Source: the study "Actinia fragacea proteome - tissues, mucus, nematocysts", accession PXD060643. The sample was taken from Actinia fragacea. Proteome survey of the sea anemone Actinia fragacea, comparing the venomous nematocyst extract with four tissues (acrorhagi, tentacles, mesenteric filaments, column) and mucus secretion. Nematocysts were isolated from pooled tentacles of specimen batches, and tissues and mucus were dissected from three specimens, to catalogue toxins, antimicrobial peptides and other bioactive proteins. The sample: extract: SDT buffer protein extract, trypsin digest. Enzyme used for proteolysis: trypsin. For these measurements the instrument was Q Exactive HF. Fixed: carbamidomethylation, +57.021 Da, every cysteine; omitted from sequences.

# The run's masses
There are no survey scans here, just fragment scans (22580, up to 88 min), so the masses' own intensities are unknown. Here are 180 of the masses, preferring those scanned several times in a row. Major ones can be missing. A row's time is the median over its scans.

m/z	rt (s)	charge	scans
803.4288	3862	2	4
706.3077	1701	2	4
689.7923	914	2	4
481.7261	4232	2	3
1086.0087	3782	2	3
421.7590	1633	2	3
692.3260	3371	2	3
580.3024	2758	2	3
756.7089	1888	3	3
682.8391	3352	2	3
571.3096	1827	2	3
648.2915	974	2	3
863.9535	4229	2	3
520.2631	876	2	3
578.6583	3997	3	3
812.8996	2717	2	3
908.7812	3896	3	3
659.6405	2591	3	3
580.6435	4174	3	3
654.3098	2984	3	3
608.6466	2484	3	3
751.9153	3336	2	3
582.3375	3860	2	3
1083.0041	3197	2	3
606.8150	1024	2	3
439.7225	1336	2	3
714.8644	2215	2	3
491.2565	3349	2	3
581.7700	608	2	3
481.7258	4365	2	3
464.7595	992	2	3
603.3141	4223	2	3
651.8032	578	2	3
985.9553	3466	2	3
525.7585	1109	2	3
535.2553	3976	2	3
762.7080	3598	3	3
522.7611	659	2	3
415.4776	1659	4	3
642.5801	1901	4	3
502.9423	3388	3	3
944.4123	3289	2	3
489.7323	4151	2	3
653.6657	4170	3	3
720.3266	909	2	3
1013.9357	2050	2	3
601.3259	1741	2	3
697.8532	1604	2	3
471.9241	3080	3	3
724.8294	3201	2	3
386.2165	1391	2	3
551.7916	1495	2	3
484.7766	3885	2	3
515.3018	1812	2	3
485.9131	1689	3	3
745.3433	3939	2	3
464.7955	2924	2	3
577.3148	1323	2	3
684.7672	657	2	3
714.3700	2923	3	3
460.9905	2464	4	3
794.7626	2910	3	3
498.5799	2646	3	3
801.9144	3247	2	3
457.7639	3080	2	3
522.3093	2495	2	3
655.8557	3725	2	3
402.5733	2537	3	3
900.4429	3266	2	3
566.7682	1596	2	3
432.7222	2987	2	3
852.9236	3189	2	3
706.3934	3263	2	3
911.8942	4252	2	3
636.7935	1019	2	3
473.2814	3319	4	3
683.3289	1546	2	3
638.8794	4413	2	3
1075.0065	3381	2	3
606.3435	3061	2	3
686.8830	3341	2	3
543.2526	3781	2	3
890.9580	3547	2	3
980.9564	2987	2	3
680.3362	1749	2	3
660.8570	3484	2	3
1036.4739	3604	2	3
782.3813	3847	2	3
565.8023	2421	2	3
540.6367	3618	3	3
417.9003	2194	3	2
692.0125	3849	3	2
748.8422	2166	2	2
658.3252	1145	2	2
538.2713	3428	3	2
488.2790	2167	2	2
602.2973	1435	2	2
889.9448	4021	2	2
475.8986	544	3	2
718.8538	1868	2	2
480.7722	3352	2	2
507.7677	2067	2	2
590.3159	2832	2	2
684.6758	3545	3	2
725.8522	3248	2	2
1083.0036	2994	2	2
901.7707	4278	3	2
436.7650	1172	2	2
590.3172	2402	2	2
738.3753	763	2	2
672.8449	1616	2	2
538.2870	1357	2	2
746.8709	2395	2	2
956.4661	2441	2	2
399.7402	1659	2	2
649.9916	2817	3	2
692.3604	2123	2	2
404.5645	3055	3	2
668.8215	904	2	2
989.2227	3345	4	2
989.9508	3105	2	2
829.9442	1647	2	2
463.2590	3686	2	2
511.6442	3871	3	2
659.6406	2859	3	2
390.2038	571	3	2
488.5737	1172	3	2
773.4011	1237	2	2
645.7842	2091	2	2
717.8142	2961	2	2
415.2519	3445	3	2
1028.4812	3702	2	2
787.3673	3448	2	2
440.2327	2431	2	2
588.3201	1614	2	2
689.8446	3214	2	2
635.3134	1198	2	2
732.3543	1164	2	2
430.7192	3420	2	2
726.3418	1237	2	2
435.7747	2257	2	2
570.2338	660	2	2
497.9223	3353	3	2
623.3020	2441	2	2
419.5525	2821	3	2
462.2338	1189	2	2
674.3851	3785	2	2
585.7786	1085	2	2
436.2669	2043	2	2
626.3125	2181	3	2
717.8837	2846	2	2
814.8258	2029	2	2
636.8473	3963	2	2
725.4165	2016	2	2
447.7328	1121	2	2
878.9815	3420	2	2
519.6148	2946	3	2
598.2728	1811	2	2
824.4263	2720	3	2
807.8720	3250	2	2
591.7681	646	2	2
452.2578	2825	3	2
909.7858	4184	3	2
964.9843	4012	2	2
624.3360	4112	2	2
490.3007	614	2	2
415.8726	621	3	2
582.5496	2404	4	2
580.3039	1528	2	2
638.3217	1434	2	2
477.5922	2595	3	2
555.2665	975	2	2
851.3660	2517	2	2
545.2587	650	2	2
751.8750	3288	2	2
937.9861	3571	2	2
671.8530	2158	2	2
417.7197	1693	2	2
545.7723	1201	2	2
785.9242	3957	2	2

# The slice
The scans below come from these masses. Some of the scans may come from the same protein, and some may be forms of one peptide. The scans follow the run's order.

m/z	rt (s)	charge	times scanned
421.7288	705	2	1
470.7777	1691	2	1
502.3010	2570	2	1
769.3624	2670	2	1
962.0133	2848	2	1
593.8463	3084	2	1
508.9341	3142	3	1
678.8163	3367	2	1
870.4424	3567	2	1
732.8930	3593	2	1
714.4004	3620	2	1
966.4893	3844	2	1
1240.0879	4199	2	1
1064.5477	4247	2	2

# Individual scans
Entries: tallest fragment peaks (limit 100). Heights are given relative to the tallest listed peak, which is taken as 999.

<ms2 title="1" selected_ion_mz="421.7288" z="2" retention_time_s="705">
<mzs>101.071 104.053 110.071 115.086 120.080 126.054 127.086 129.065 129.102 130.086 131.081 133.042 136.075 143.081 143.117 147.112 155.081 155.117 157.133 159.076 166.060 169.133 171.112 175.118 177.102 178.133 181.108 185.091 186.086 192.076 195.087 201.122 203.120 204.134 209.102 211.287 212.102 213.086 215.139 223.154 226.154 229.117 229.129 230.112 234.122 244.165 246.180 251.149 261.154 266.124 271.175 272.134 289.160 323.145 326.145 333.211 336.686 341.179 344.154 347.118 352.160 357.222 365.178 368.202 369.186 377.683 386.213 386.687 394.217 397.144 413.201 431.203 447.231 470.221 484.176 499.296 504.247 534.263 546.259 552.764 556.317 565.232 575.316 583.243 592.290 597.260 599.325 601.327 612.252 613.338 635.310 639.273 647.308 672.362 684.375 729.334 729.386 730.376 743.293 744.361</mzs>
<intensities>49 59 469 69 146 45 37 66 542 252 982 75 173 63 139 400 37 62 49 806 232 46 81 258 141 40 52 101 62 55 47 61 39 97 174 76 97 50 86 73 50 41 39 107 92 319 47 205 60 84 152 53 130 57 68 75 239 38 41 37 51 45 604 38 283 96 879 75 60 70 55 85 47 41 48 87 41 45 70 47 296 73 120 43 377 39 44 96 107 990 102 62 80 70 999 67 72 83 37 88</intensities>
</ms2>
Identified fragments: y1 +R 175.118; y2 +N 289.160; y3 +P 386.213; y4 +I 499.296; y5 +G 556.317; y6 +G 613.338; y7 +A 684.375; b2 +SA 159.076; b3 +A 230.112; b5 +GG 344.154; y2-NH3 272.134; y3-H2O 368.202; y3-NH3 369.186; b3-H2O 212.102; b5-H2O 326.145; a2 131.081; internal-AG-CO 101.071; internal-AA-CO 115.086; internal-AG 129.065; internal-AA 143.081; internal-GI-CO 143.117; internal-GI 171.112; internal-AGG 186.086
Ranked matches:
#1 SAAGGIPNR, 99%
Protein: Myrosinase 1-like (LOC116295731, A0A6P8HSX7, Actinia tenebrosa)

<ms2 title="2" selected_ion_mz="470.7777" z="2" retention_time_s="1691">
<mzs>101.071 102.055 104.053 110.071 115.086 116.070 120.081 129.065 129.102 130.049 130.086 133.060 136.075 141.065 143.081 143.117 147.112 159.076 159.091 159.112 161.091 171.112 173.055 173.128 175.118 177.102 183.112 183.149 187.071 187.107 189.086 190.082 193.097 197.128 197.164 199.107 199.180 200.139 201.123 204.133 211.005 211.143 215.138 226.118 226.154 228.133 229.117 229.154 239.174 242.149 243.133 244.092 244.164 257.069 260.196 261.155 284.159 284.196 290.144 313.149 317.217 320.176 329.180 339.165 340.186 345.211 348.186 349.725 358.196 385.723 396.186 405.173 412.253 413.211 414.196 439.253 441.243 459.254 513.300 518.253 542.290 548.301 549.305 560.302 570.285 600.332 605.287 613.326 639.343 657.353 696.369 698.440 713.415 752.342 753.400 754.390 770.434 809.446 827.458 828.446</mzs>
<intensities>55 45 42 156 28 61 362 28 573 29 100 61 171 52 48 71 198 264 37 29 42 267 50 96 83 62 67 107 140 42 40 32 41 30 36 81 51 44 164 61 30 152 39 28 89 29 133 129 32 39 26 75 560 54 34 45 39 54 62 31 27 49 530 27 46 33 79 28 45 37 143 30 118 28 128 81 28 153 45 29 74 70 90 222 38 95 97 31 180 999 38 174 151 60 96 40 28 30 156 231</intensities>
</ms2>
Identified fragments: y1 +K 147.112; y2 +P 244.164; y3 +T 345.211; y5 +GG 459.254; y6 +T 560.302; y7 +P 657.353; y7 2+ 329.180; y8 +L 770.434; y8 2+ 385.723; y9 +G 827.458; b2 +LG 171.112; b3 +L 284.196; y1-H2O 129.102; y1-NH3 130.086; y2-H2O 226.154; y5-H2O 441.243; y6-H2O 542.290; y7-H2O 639.343; y7-H2O 2+ 320.176; y9-H2O 809.446; a2 143.117; internal-PTGG 313.149; internal-PTGGT 414.196
Ranked matches:
#1 LGLPTGGTPK, 99%
Protein: Glucosamine-6-phosphate isomerase (LOC116307094, A0A6P8J7L0, Actinia tenebrosa)

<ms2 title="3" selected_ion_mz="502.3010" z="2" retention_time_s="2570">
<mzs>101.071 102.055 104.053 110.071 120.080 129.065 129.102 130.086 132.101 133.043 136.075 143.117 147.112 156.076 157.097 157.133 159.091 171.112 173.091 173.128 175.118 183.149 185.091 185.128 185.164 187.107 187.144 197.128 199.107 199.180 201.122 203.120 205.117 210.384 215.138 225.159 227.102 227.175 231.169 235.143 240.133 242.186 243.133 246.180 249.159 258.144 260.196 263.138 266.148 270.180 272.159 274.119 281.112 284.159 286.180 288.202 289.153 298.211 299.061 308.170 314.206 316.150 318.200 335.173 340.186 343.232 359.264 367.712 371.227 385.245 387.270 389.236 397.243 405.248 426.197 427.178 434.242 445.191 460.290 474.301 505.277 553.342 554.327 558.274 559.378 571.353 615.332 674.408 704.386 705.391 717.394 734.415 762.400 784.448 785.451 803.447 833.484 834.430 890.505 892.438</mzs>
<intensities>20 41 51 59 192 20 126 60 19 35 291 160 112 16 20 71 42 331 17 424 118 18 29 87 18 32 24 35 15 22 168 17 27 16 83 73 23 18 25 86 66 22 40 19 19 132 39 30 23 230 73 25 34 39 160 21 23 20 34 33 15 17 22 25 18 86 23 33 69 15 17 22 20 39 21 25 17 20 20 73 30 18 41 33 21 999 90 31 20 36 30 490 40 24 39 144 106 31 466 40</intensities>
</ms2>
Identified fragments: y1 +R 175.118; y2 +L 288.202; y3 +V 387.270; y4 +S 474.301; y5 +P 571.353; y5 2+ 286.180; y6 +Y 734.415; y6 2+ 367.712; y7 +V 833.484; y8 +G 890.505; b2 +IG 171.112; b3 +V 270.180; y5-H2O 553.342; y5-NH3 554.327; y6-NH3 717.394; a2 143.117; a3 242.186; internal-GV-CO 129.102; internal-GV 157.097; internal-PS 185.091; internal-SV 187.107; internal-VY-CO 235.143; internal-VY 263.138; internal-PSV-H2O 266.148; internal-PSV 284.159; internal-PSVL 397.243; imm(Y) 136.075
Ranked matches:
#1 IGVYPSVLR, 99%
Protein: Tripeptidyl-peptidase 1 (LOC116287345, A0A6P8HB33, Actinia tenebrosa)

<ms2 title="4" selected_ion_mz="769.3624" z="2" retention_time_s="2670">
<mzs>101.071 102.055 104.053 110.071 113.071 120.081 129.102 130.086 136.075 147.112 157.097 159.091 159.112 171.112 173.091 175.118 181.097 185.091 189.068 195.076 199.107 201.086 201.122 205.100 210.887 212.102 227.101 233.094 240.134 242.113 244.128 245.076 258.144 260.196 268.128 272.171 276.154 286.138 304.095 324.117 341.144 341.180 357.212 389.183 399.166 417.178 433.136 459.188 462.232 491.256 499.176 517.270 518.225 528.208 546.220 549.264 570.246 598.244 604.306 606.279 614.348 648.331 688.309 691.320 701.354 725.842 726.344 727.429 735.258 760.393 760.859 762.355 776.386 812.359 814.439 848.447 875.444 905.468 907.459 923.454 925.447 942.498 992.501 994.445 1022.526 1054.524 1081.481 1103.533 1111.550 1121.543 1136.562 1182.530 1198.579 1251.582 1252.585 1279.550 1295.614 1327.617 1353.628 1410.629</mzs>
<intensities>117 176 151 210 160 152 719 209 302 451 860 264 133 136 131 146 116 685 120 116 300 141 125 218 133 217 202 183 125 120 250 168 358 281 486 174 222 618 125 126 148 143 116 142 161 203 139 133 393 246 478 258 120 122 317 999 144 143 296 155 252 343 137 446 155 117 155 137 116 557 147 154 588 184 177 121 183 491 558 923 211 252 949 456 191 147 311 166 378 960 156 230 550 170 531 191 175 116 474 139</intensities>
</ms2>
Identified fragments: y1 +K 147.112; y2 +E 276.154; y3 +W 462.232; y4 +S 549.264; y5 +V 648.331; y7 +SI 848.447; y8 +G 905.468; y9 +S 992.501; y10 +E 1121.543; y11 +M 1252.585; y12 +T 1353.628; y13 2+ +P 725.842; b2 +SP 185.091; b3 +T 286.138; b4 +M 417.178; b5 +E 546.220; y1-H2O 129.102; y1-NH3 130.086; y10-H2O 1103.533; b3-H2O 268.128; b4-H2O 399.166; b5-H2O 528.208; a2 157.097; a3 258.144; a4 389.183; a5 518.225; internal-GSIV 357.212; internal-PTME 459.188; imm(E) 102.055; imm(M) 104.053; imm(W) 159.091; y13 2+ M+1 726.344
Ranked matches:
#1 SPTMESGSIVSWEK, 99%
Protein: Acetyltransferase component of pyruvate dehydrogenase complex (LOC116297632, A0A6P8I1U6, Actinia tenebrosa)

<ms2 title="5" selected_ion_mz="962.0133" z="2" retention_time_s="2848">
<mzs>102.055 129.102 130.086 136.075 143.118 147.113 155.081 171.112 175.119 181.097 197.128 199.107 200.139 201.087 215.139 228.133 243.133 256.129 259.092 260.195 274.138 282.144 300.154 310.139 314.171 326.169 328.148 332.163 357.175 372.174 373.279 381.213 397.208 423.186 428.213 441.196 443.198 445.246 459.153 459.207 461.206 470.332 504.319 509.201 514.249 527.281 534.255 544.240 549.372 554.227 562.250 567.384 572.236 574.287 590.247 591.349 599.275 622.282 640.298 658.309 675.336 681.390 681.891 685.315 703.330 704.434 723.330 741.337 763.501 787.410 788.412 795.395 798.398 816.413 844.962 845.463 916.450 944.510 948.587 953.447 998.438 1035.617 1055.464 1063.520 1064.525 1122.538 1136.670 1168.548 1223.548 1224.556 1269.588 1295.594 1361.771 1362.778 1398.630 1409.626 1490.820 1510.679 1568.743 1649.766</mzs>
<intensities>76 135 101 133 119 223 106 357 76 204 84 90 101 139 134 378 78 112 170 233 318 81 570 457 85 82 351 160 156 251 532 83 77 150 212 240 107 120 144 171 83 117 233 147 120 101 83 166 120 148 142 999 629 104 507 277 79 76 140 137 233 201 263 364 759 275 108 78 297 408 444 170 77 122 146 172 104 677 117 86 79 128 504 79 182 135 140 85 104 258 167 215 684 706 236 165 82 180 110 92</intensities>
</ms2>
Identified fragments: y1 +K 147.113; y2 +L 260.195; y3 +L 373.279; y4 +P 470.332; y5 +P 567.384; y7 +PV 763.501; y9 +GQ 948.587; y10 +S 1035.617; y11 +T 1136.670; y13 +PQ 1361.771; y13 2+ 681.390; y14 +E 1490.820; y16 2+ +PT 844.962; b3 +YAP 332.163; b5 +TE 562.250; y1-H2O 129.102; y1-NH3 130.086; b5-H2O 544.240; a5 534.255; internal-PTE-H2O 310.139; internal-PTE 328.148; internal-PVPPL 504.319; internal-PQTSGQ 599.275; imm(E) 102.055; imm(Y) 136.075; y13 2+ M+1 681.891; y16 2+ M+1 845.463; y13 M+1 1362.778
Ranked matches:
#1 YAPTEPQTSGQPVPPLLK, 99%
Protein: Tetratricopeptide repeat protein 21B-like (LOC116302990, A0A6P8IN62, Actinia tenebrosa)
Probably co-isolated: NLEAVETLGSTSTICSDK/2 at m/z 962.96, with b2 228.133; b3 357.175; b4 428.213; y4 509.201; b5 527.281; y5 622.282; y6 723.330; y9 998.438; y10 1055.464; y11 1168.548; y12 1269.588; y13 1398.630; y15 1568.743

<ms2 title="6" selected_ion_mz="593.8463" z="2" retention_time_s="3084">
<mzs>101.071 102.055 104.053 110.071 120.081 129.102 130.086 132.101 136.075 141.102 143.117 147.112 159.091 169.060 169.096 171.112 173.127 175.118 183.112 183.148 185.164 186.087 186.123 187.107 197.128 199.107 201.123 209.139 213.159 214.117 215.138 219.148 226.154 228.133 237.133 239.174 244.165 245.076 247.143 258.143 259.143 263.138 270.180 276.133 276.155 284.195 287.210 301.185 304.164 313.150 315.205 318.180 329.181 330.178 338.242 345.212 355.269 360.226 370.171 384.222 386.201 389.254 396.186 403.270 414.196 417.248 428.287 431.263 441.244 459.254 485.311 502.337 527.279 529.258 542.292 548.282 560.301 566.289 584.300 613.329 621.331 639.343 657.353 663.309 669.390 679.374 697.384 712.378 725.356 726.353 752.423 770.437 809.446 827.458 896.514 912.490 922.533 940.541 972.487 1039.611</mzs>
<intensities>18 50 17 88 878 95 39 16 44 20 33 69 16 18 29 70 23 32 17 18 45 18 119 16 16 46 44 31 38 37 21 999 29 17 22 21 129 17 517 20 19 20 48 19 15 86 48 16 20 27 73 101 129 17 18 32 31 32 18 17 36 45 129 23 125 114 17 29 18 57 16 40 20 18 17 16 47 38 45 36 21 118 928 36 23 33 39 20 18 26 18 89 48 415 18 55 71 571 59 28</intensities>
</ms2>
Compared with scan 2, this peptide measures about 246.14 Da heavier. The peaks in common include scan 2's y2, y3, y5, y6, y7, y7 2+, y8 and y9. Shifted by that mass: that scan's b2 to 417.248 (b4 here).
Identified fragments: y1 +K 147.112; y2 +P 244.165; y3 +T 345.212; y5 +GG 459.254; y6 +T 560.301; y7 +P 657.353; y7 2+ 329.181; y8 +L 770.437; y9 +G 827.458; y10 +L 940.541; y11 +V 1039.611; b2 +FV 247.143; b3 +L 360.226; b4 +G 417.248; y1-H2O 129.102; y1-NH3 130.086; y2-H2O 226.154; y4-H2O 384.222; y5-H2O 441.244; y6-H2O 542.292; y7-H2O 639.343; y8-H2O 752.423; y9-H2O 809.446; y10-H2O 922.533; a2 219.148; a4 389.254; internal-LG-CO 143.117; internal-LG 171.112; internal-VL-CO 185.164; internal-PT 199.107; internal-VL 213.159; internal-VLG 270.180; internal-LGL 284.195; internal-PTGG 313.150; internal-PTGGT 414.196; imm(F) 120.081
Ranked matches:
#1 FVLGLPTGGTPK, 99%
Protein: Glucosamine-6-phosphate isomerase (LOC116307094, A0A6P8J7L0, Actinia tenebrosa)

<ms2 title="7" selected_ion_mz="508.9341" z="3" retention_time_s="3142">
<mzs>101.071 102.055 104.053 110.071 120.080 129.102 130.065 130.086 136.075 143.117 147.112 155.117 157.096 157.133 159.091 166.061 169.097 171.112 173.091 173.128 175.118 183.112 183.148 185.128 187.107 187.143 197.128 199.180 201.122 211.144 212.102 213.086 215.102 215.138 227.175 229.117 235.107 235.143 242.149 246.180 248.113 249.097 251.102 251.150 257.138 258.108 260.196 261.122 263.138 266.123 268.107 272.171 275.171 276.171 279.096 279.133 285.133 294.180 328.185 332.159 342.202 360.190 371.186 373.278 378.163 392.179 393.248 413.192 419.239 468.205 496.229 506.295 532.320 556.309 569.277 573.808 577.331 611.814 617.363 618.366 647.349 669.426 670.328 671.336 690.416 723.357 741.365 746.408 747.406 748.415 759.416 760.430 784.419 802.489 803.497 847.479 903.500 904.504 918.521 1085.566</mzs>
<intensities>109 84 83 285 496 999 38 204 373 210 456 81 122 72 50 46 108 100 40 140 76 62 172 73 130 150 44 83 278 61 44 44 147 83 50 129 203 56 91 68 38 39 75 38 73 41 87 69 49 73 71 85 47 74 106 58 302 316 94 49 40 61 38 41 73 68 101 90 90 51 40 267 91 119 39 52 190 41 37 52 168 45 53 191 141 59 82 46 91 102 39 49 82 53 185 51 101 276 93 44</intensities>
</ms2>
Identified fragments: y1 +K 147.112; y2 +F 294.180; y3 +V 393.248; y3 2+ 197.128; y4 +Y 556.309; y5 +D 671.336; y6 +L 784.419; b2 +GV 157.096; b5 +FHQ 569.277; b6 +T 670.328; b7 +A 741.365; b7 2+ 371.186; y1-NH3 130.086; b7-H2O 723.357; a2 129.102; a3 276.171; internal-DYV 378.163; internal-LDY 392.179; internal-FHQ 413.192; imm(Q) 101.071; imm(H) 110.071; imm(F) 120.080; imm(Y) 136.075
Ranked matches:
#1 GVFHQTALDYVFK, 99%
Protein: Rho GTPase-activating protein 26-like (LOC116296252, A0A6P8HXH7, Actinia tenebrosa)

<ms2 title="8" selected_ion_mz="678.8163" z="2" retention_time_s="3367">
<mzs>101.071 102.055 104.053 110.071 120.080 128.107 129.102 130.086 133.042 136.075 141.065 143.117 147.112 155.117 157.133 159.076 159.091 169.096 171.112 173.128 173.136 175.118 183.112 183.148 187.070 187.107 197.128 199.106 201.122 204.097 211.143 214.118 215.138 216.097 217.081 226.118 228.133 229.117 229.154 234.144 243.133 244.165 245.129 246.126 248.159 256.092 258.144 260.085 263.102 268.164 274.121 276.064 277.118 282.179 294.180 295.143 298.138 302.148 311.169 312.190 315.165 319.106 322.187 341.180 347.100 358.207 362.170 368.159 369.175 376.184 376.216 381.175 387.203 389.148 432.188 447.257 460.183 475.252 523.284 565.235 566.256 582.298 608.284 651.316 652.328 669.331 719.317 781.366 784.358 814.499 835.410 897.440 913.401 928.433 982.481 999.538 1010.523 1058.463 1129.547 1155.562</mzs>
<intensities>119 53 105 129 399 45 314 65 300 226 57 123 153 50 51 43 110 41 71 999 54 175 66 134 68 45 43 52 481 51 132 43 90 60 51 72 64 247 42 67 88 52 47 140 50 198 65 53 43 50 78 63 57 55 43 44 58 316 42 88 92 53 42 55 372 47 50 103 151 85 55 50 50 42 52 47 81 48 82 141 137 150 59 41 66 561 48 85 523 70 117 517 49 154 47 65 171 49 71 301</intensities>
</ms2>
Identified fragments: y1 +R 175.118; y2 +F 322.187; y4 +PY 582.298; y5 +S 669.331; y6 +D 784.358; y7 +L 897.440; y8 +L 1010.523; b2 +AD 187.070; b3 +C 347.100; b4 +L 460.183; y5-H2O 651.316; a2 159.076; a3 319.106; a4 432.188; internal-CLL 387.203; internal-DCL 389.148; imm(F) 120.080; imm(C(cam)) 133.042; imm(Y) 136.075
Ranked matches:
#1 ADCLLDSPYFR, 99%
Protein: Rho GTPase-activating protein 26-like (LOC116296252, A0A6P8HXH7, Actinia tenebrosa)

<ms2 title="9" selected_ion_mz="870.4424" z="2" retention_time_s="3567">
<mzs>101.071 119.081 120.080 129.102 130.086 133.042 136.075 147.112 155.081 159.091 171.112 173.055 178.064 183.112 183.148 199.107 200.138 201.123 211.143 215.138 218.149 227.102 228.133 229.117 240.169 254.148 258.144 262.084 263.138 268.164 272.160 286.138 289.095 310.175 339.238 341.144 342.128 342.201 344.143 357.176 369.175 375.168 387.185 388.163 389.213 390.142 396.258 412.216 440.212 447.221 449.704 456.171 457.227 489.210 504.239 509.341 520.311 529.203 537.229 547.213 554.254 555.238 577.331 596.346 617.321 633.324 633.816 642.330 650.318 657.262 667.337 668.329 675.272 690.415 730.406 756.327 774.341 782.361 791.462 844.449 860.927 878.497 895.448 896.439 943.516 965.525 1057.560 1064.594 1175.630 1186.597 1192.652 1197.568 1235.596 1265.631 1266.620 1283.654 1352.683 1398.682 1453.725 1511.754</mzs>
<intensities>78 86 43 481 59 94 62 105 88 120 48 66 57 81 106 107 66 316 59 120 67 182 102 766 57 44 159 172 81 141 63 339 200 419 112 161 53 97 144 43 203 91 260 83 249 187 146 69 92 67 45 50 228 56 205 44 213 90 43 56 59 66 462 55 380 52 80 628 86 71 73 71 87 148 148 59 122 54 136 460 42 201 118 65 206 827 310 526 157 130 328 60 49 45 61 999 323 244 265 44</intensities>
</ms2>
Identified fragments: y1 +K 147.112; y2 +A 218.149; y4 +GN 389.213; y5 +D 504.239; y6 +L 617.321; y7 +I 730.406; y8 +N 844.449; y9 +V 943.516; y10 +N 1057.560; y11 +E 1186.597; y12 +P 1283.654; y12 2+ 642.330; y13 +D 1398.682; y14 +I 1511.754; b2 +ID 229.117; b3 +I 342.201; b4 +D 457.227; b8 896.439; y1-H2O 129.102; y1-NH3 130.086; y2-H2O 200.138; y12-H2O 1265.631; y12-NH3 1266.620; y12-H2O 2+ 633.324; y12-NH3 2+ 633.816; a2 201.123; internal-LDG 286.138; internal-PEN 341.144; internal-DPE 342.128; internal-DID 344.143; internal-PENV 440.212; internal-DPEN 456.171; internal-PENVN 554.254; internal-PENVNI 667.337
Ranked matches:
#1 IDIDPENVNILDGNAK, 99%
Protein: Glucosamine-6-phosphate isomerase (LOC116307094, A0A6P8J7L0, Actinia tenebrosa)

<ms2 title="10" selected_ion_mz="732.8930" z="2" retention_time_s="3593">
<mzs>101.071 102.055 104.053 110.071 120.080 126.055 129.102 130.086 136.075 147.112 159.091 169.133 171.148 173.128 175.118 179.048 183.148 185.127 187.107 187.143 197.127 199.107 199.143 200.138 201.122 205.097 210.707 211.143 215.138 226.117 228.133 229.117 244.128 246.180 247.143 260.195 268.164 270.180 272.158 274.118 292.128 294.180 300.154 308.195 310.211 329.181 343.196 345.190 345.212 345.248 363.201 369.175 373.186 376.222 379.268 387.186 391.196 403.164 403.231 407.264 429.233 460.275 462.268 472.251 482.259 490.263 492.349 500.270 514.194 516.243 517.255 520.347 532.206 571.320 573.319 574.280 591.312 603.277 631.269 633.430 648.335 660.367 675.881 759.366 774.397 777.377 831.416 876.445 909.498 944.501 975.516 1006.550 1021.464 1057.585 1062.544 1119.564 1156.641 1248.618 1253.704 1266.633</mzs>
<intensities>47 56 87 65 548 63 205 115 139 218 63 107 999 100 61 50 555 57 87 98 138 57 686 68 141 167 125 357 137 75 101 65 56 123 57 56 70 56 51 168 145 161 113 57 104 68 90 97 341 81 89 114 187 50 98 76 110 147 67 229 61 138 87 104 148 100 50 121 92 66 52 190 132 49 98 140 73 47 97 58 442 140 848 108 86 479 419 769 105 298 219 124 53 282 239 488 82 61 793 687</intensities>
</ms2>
Identified fragments: y1 +K 147.112; y2 +V 246.180; y3 +V 345.248; y4 +D 460.275; y5 +M 591.312; y6 +G 648.335; y7 +E 777.377; y8 +V 876.445; y9 +V 975.516; y10 +S 1062.544; y11 +G 1119.564; y12 +F 1266.633; b2 +VV 199.143; b4 +FG 403.231; b5 +S 490.263; y1-H2O 129.102; y1-NH3 130.086; y7-H2O 759.366; y12-H2O 1248.618; b5-H2O 472.251; b6-H2O 571.320; a2 171.148; a5 462.268; internal-SV 187.107; internal-VE-CO 201.122; internal-FG 205.097; internal-GSV-H2O 226.117; internal-VE 229.117; internal-GSV 244.128; internal-VF 247.143; internal-FGS-H2O 274.118; internal-FGS 292.128; internal-GSVV 343.196; internal-VFGS 391.196; internal-GMDV 403.164; imm(E) 102.055; imm(M) 104.053; imm(F) 120.080
Ranked matches:
#1 VVFGSVVEGMDVVK, 99%
Protein: Peptidyl-prolyl cis-trans isomerase (LOC116292312, A0A6P8HHY2, Actinia tenebrosa)

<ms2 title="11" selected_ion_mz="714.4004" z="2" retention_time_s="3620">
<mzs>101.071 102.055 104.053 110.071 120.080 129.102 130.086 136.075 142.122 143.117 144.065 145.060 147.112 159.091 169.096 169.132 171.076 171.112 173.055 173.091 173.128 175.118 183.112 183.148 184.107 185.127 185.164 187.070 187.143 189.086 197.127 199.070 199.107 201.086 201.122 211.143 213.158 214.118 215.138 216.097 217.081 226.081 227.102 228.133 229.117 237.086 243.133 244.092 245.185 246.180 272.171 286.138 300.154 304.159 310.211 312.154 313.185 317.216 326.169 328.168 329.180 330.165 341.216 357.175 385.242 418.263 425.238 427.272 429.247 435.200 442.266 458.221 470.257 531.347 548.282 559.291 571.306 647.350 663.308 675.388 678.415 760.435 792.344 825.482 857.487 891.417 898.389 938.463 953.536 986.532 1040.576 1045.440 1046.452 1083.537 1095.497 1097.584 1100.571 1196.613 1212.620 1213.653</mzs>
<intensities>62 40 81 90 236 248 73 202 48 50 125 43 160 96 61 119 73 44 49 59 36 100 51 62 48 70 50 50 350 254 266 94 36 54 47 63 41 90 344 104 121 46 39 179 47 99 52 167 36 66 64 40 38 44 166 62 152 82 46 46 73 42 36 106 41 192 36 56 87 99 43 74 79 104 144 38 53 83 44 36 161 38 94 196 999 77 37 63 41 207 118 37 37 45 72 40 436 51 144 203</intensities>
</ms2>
Identified fragments: y1 +R 175.118; y2 +E 304.159; y3 +M 435.200; y4 +I 548.282; y5 +V 647.350; y6 +L 760.435; y7 +P 857.487; y7 2+ 429.247; y8 +E 986.532; y9 +N 1100.571; y10 +I 1213.653; b2 +IT 215.138; b4 +IN 442.266; b5 +E 571.306; y9-NH3 1083.537; b2-H2O 197.127; b3-H2O 310.211; b4-NH3 425.238; a2 187.143; internal-TIN 329.180; internal-INE 357.175; internal-TINE 458.221; imm(E) 102.055; imm(M) 104.053
Ranked matches:
#1 ITINEPLVIMER, 99%
Protein: Myrosinase 1-like (LOC116295731, A0A6P8HSX7, Actinia tenebrosa)

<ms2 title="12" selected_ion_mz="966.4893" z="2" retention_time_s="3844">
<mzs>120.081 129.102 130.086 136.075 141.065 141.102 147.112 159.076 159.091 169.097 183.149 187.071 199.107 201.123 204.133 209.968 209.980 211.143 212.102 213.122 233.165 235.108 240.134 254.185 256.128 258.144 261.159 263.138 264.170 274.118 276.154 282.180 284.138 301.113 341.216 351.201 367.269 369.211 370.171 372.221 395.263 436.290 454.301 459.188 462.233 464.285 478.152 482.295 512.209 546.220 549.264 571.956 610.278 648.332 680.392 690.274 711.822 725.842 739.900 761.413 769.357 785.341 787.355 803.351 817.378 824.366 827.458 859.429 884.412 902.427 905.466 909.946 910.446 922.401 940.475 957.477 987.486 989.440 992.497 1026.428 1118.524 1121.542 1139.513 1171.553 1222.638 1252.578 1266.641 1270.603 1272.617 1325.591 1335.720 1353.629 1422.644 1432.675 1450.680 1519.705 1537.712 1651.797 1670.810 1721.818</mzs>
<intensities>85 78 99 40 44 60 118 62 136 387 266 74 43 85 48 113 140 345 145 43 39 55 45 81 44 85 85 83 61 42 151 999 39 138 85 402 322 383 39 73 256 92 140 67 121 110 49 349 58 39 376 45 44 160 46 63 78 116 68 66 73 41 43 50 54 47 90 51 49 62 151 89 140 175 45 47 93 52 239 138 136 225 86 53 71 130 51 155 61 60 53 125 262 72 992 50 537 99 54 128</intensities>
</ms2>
Compared with scan 4, the neutral mass is about 394.25 Da heavier. The peaks in common include that scan's y4, y5, y8, y9, y10, y11, y12 and y13 2+. Moved by the same mass: scan 4's b3 to 680.392 (b7 here), b5 to 940.475 (b9 here).
Identified fragments: y1 +K 147.112; y2 +E 276.154; y3 +W 462.233; y4 +S 549.264; y5 +V 648.332; y6 +I 761.413; y8 +GS 905.466; y9 +S 992.497; y10 +E 1121.542; y11 +M 1252.578; y12 +T 1353.629; y13 +P 1450.680; y13 2+ 725.842; y14 +S 1537.712; y14 2+ 769.357; y16 +AL 1721.818; y17 2+ +P 909.946; b2 +LP 211.143; b3 +A 282.180; b4 +L 395.263; b5 +S 482.295; b7 +PT 680.392; b9 +ME 940.475; b12 +SGS 1171.553; y1-H2O 129.102; y1-NH3 130.086; y2-H2O 258.144; y13-H2O 1432.675; y14-H2O 1519.705; b3-H2O 264.170; b5-H2O 464.285; b13-H2O 1266.641; a2 183.149; a3 254.185; a4 367.269; a5 454.301; precursor-H2O 2+ 957.477; internal-PA-CO 141.102; internal-PA 169.097; internal-PT 199.107; internal-LS 201.123; internal-SW 274.118; internal-PALS 369.211; internal-PTME 459.188; internal-PTMES 546.220; imm(W) 159.091; y17 2+ M+1 910.446
Ranked matches:
#1 LPALSPTMESGSIVSWEK, 99%
Protein: Acetyltransferase component of pyruvate dehydrogenase complex (LOC116297632, A0A6P8I1U6, Actinia tenebrosa)

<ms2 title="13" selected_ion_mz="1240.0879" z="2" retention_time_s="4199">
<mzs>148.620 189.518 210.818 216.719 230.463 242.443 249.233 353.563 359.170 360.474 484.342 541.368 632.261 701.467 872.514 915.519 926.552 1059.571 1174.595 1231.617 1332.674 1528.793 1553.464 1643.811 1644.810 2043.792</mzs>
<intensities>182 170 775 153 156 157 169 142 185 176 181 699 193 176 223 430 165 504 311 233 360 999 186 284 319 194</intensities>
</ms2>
Identified fragments: y5 541.368; y8 +PNY 915.519; y10 +GS 1059.571; y11 +N(deam) 1174.595; y12 +G 1231.617; y13 +T 1332.674; y15 +PV 1528.793; y16 +D 1643.811; b4-H2O 359.170; b7-H2O 632.261; y16 M+1 1644.810
Ranked matches:
#1 GFTASEGWDPVTGN(deam)GSPNYPLLAK, 90%
Protein: Tripeptidyl-peptidase 1 (LOC116287345, A0A6P8HB33, Actinia tenebrosa)

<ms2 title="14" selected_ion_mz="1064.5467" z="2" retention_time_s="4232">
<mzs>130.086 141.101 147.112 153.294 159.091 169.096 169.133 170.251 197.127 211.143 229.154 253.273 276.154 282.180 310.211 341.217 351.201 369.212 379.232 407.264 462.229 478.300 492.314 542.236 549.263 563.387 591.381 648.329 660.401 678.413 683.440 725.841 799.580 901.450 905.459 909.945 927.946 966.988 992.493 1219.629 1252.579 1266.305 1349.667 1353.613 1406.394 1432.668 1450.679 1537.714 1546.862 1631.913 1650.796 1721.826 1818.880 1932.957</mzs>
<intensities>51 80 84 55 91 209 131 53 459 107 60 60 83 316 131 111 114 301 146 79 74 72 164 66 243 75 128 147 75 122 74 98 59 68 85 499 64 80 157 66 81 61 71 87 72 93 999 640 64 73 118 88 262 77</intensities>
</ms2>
Compared with scan 12, this peptide measures about 196.11 Da heavier. Shared peaks include scan 12's y9, y11, y12, y13, y13 2+, y14, y16 and y17 2+. Moved by the same mass: that scan's b2 to 407.264 (b4 here), b3 to 478.300 (b5 here), b4 to 591.381 (b6 here), b5 to 678.413 (b7 here).
Identified fragments: y1 +K 147.112; y2 +E 276.154; y3 +W 462.229; y4 +S 549.263; y5 +V 648.329; y8 +GSI 905.459; y9 +S 992.493; y11 +ME 1252.579; y12 +T 1353.613; y13 +P 1450.679; y13 2+ 725.841; y14 +S 1537.714; y15 +L 1650.796; y16 +A 1721.826; y17 +P 1818.880; y17 2+ 909.945; b2 +VP 197.127; b3 +L 310.211; b4 +P 407.264; b5 +A 478.300; b6 +L 591.381; b7 +S 678.413; y1-NH3 130.086; y13-H2O 1432.668; b7-H2O 660.401; b14-H2O 1349.667; a2 169.133; a6 563.387; internal-PA-CO 141.101; internal-PA 169.096; internal-PL 211.143; internal-LPA 282.180; internal-PALS 369.212; internal-PLPA 379.232; internal-PLPAL 492.314; imm(W) 159.091
Ranked matches:
#1 VPLPALSPTMESGSIVSWEK, 90%
Protein: Acetyltransferase component of pyruvate dehydrogenase complex (LOC116297632, A0A6P8I1U6, Actinia tenebrosa)

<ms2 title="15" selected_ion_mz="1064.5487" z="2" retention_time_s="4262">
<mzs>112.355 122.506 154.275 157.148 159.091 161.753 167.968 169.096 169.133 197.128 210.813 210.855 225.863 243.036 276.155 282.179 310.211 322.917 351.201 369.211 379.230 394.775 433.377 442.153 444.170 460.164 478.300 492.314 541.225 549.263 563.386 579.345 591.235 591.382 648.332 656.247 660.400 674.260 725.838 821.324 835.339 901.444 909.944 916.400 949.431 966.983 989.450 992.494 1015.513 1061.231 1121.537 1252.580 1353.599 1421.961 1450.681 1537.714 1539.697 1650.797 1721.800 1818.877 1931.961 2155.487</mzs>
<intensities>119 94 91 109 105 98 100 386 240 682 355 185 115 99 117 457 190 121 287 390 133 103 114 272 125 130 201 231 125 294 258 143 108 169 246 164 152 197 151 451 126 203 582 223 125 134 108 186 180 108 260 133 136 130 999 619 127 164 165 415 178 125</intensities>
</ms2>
Same precursor as scan 14. Shared peaks include scan 14's y9, y11, y13, y13 2+, y14, y15, y17 and y17 2+.
Identified fragments: y2 +EK 276.155; y4 +SW 549.263; y5 +V 648.332; y9 992.494; y10 +E 1121.537; y11 +M 1252.580; y13 +PT 1450.681; y13 2+ 725.838; y14 +S 1537.714; y15 +L 1650.797; y17 +PA 1818.877; y17 2+ 909.944; y18 +L 1931.961; b2 +VP 197.128; b3 +L 310.211; b5 +PA 478.300; b6 +L 591.382; b7-H2O 660.400; a2 169.133; a6 563.386; internal-PA 169.096; internal-LPA 282.179; internal-PALS 369.211; internal-PLPA 379.230; internal-PLPAL 492.314; internal-PLPALS 579.345; imm(W) 159.091
Ranked matches:
#1 VPLPALSPTMESGSIVSWEK, 99%
Protein: Acetyltransferase component of pyruvate dehydrogenase complex (LOC116297632, A0A6P8I1U6, Actinia tenebrosa)

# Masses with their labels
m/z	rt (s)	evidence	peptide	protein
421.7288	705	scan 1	SAAGGIPNR	Myrosinase 1-like (A0A6P8HSX7)
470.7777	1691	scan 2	LGLPTGGTPK	Glucosamine-6-phosphate isomerase (A0A6P8J7L0)
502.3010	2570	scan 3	IGVYPSVLR	Tripeptidyl-peptidase 1 (A0A6P8HB33)
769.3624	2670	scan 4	SPTMESGSIVSWEK	Acetyltransferase component of pyruvate dehydrogenase complex (A0A6P8I1U6)
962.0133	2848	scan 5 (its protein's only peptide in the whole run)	YAPTEPQTSGQPVPPLLK	Tetratricopeptide repeat protein 21B-like (A0A6P8IN62) (rests on one peptide)
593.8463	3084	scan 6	FVLGLPTGGTPK	Glucosamine-6-phosphate isomerase (A0A6P8J7L0)
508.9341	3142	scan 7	GVFHQTALDYVFK	Rho GTPase-activating protein 26-like (A0A6P8HXH7)
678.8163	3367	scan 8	ADCLLDSPYFR	Rho GTPase-activating protein 26-like (A0A6P8HXH7)
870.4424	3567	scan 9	IDIDPENVNILDGNAK	Glucosamine-6-phosphate isomerase (A0A6P8J7L0)
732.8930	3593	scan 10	VVFGSVVEGMDVVK	Peptidyl-prolyl cis-trans isomerase (A0A6P8HHY2)
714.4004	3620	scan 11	ITINEPLVIMER	Myrosinase 1-like (A0A6P8HSX7)
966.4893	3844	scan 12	LPALSPTMESGSIVSWEK	Acetyltransferase component of pyruvate dehydrogenase complex (A0A6P8I1U6)
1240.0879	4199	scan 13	GFTASEGWDPVTGN(deam)GSPNYPLLAK	Tripeptidyl-peptidase 1 (A0A6P8HB33)
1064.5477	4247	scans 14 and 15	VPLPALSPTMESGSIVSWEK	Acetyltransferase component of pyruvate dehydrogenase complex (A0A6P8I1U6)

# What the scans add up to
- Scans 1 and 11: 2 peptides of Myrosinase 1-like (LOC116295731, A0A6P8HSX7, Actinia tenebrosa). These scans cover residues 184-195 and 299-307 of its 529 residues.
- Scans 2, 6 and 9: 3 peptides of Glucosamine-6-phosphate isomerase (LOC116307094, A0A6P8J7L0, Actinia tenebrosa). These scans cover residues 35-46 and 97-112 of its 290 residues.
- Scans 3 and 13: 2 peptides of Tripeptidyl-peptidase 1 (LOC116287345, A0A6P8HB33, Actinia tenebrosa). These scans cover residues 215-223 and 542-565 of its 569 residues.
- Scans 4, 12, 14 and 15: 3 peptides of Acetyltransferase component of pyruvate dehydrogenase complex (LOC116297632, A0A6P8I1U6, Actinia tenebrosa). These scans cover residues 72-91 of its 498 residues.
- Scans 7 and 8: 2 peptides of Rho GTPase-activating protein 26-like (LOC116296252, A0A6P8HXH7, Actinia tenebrosa). These scans cover residues 9-19 and 172-184 of its 841 residues.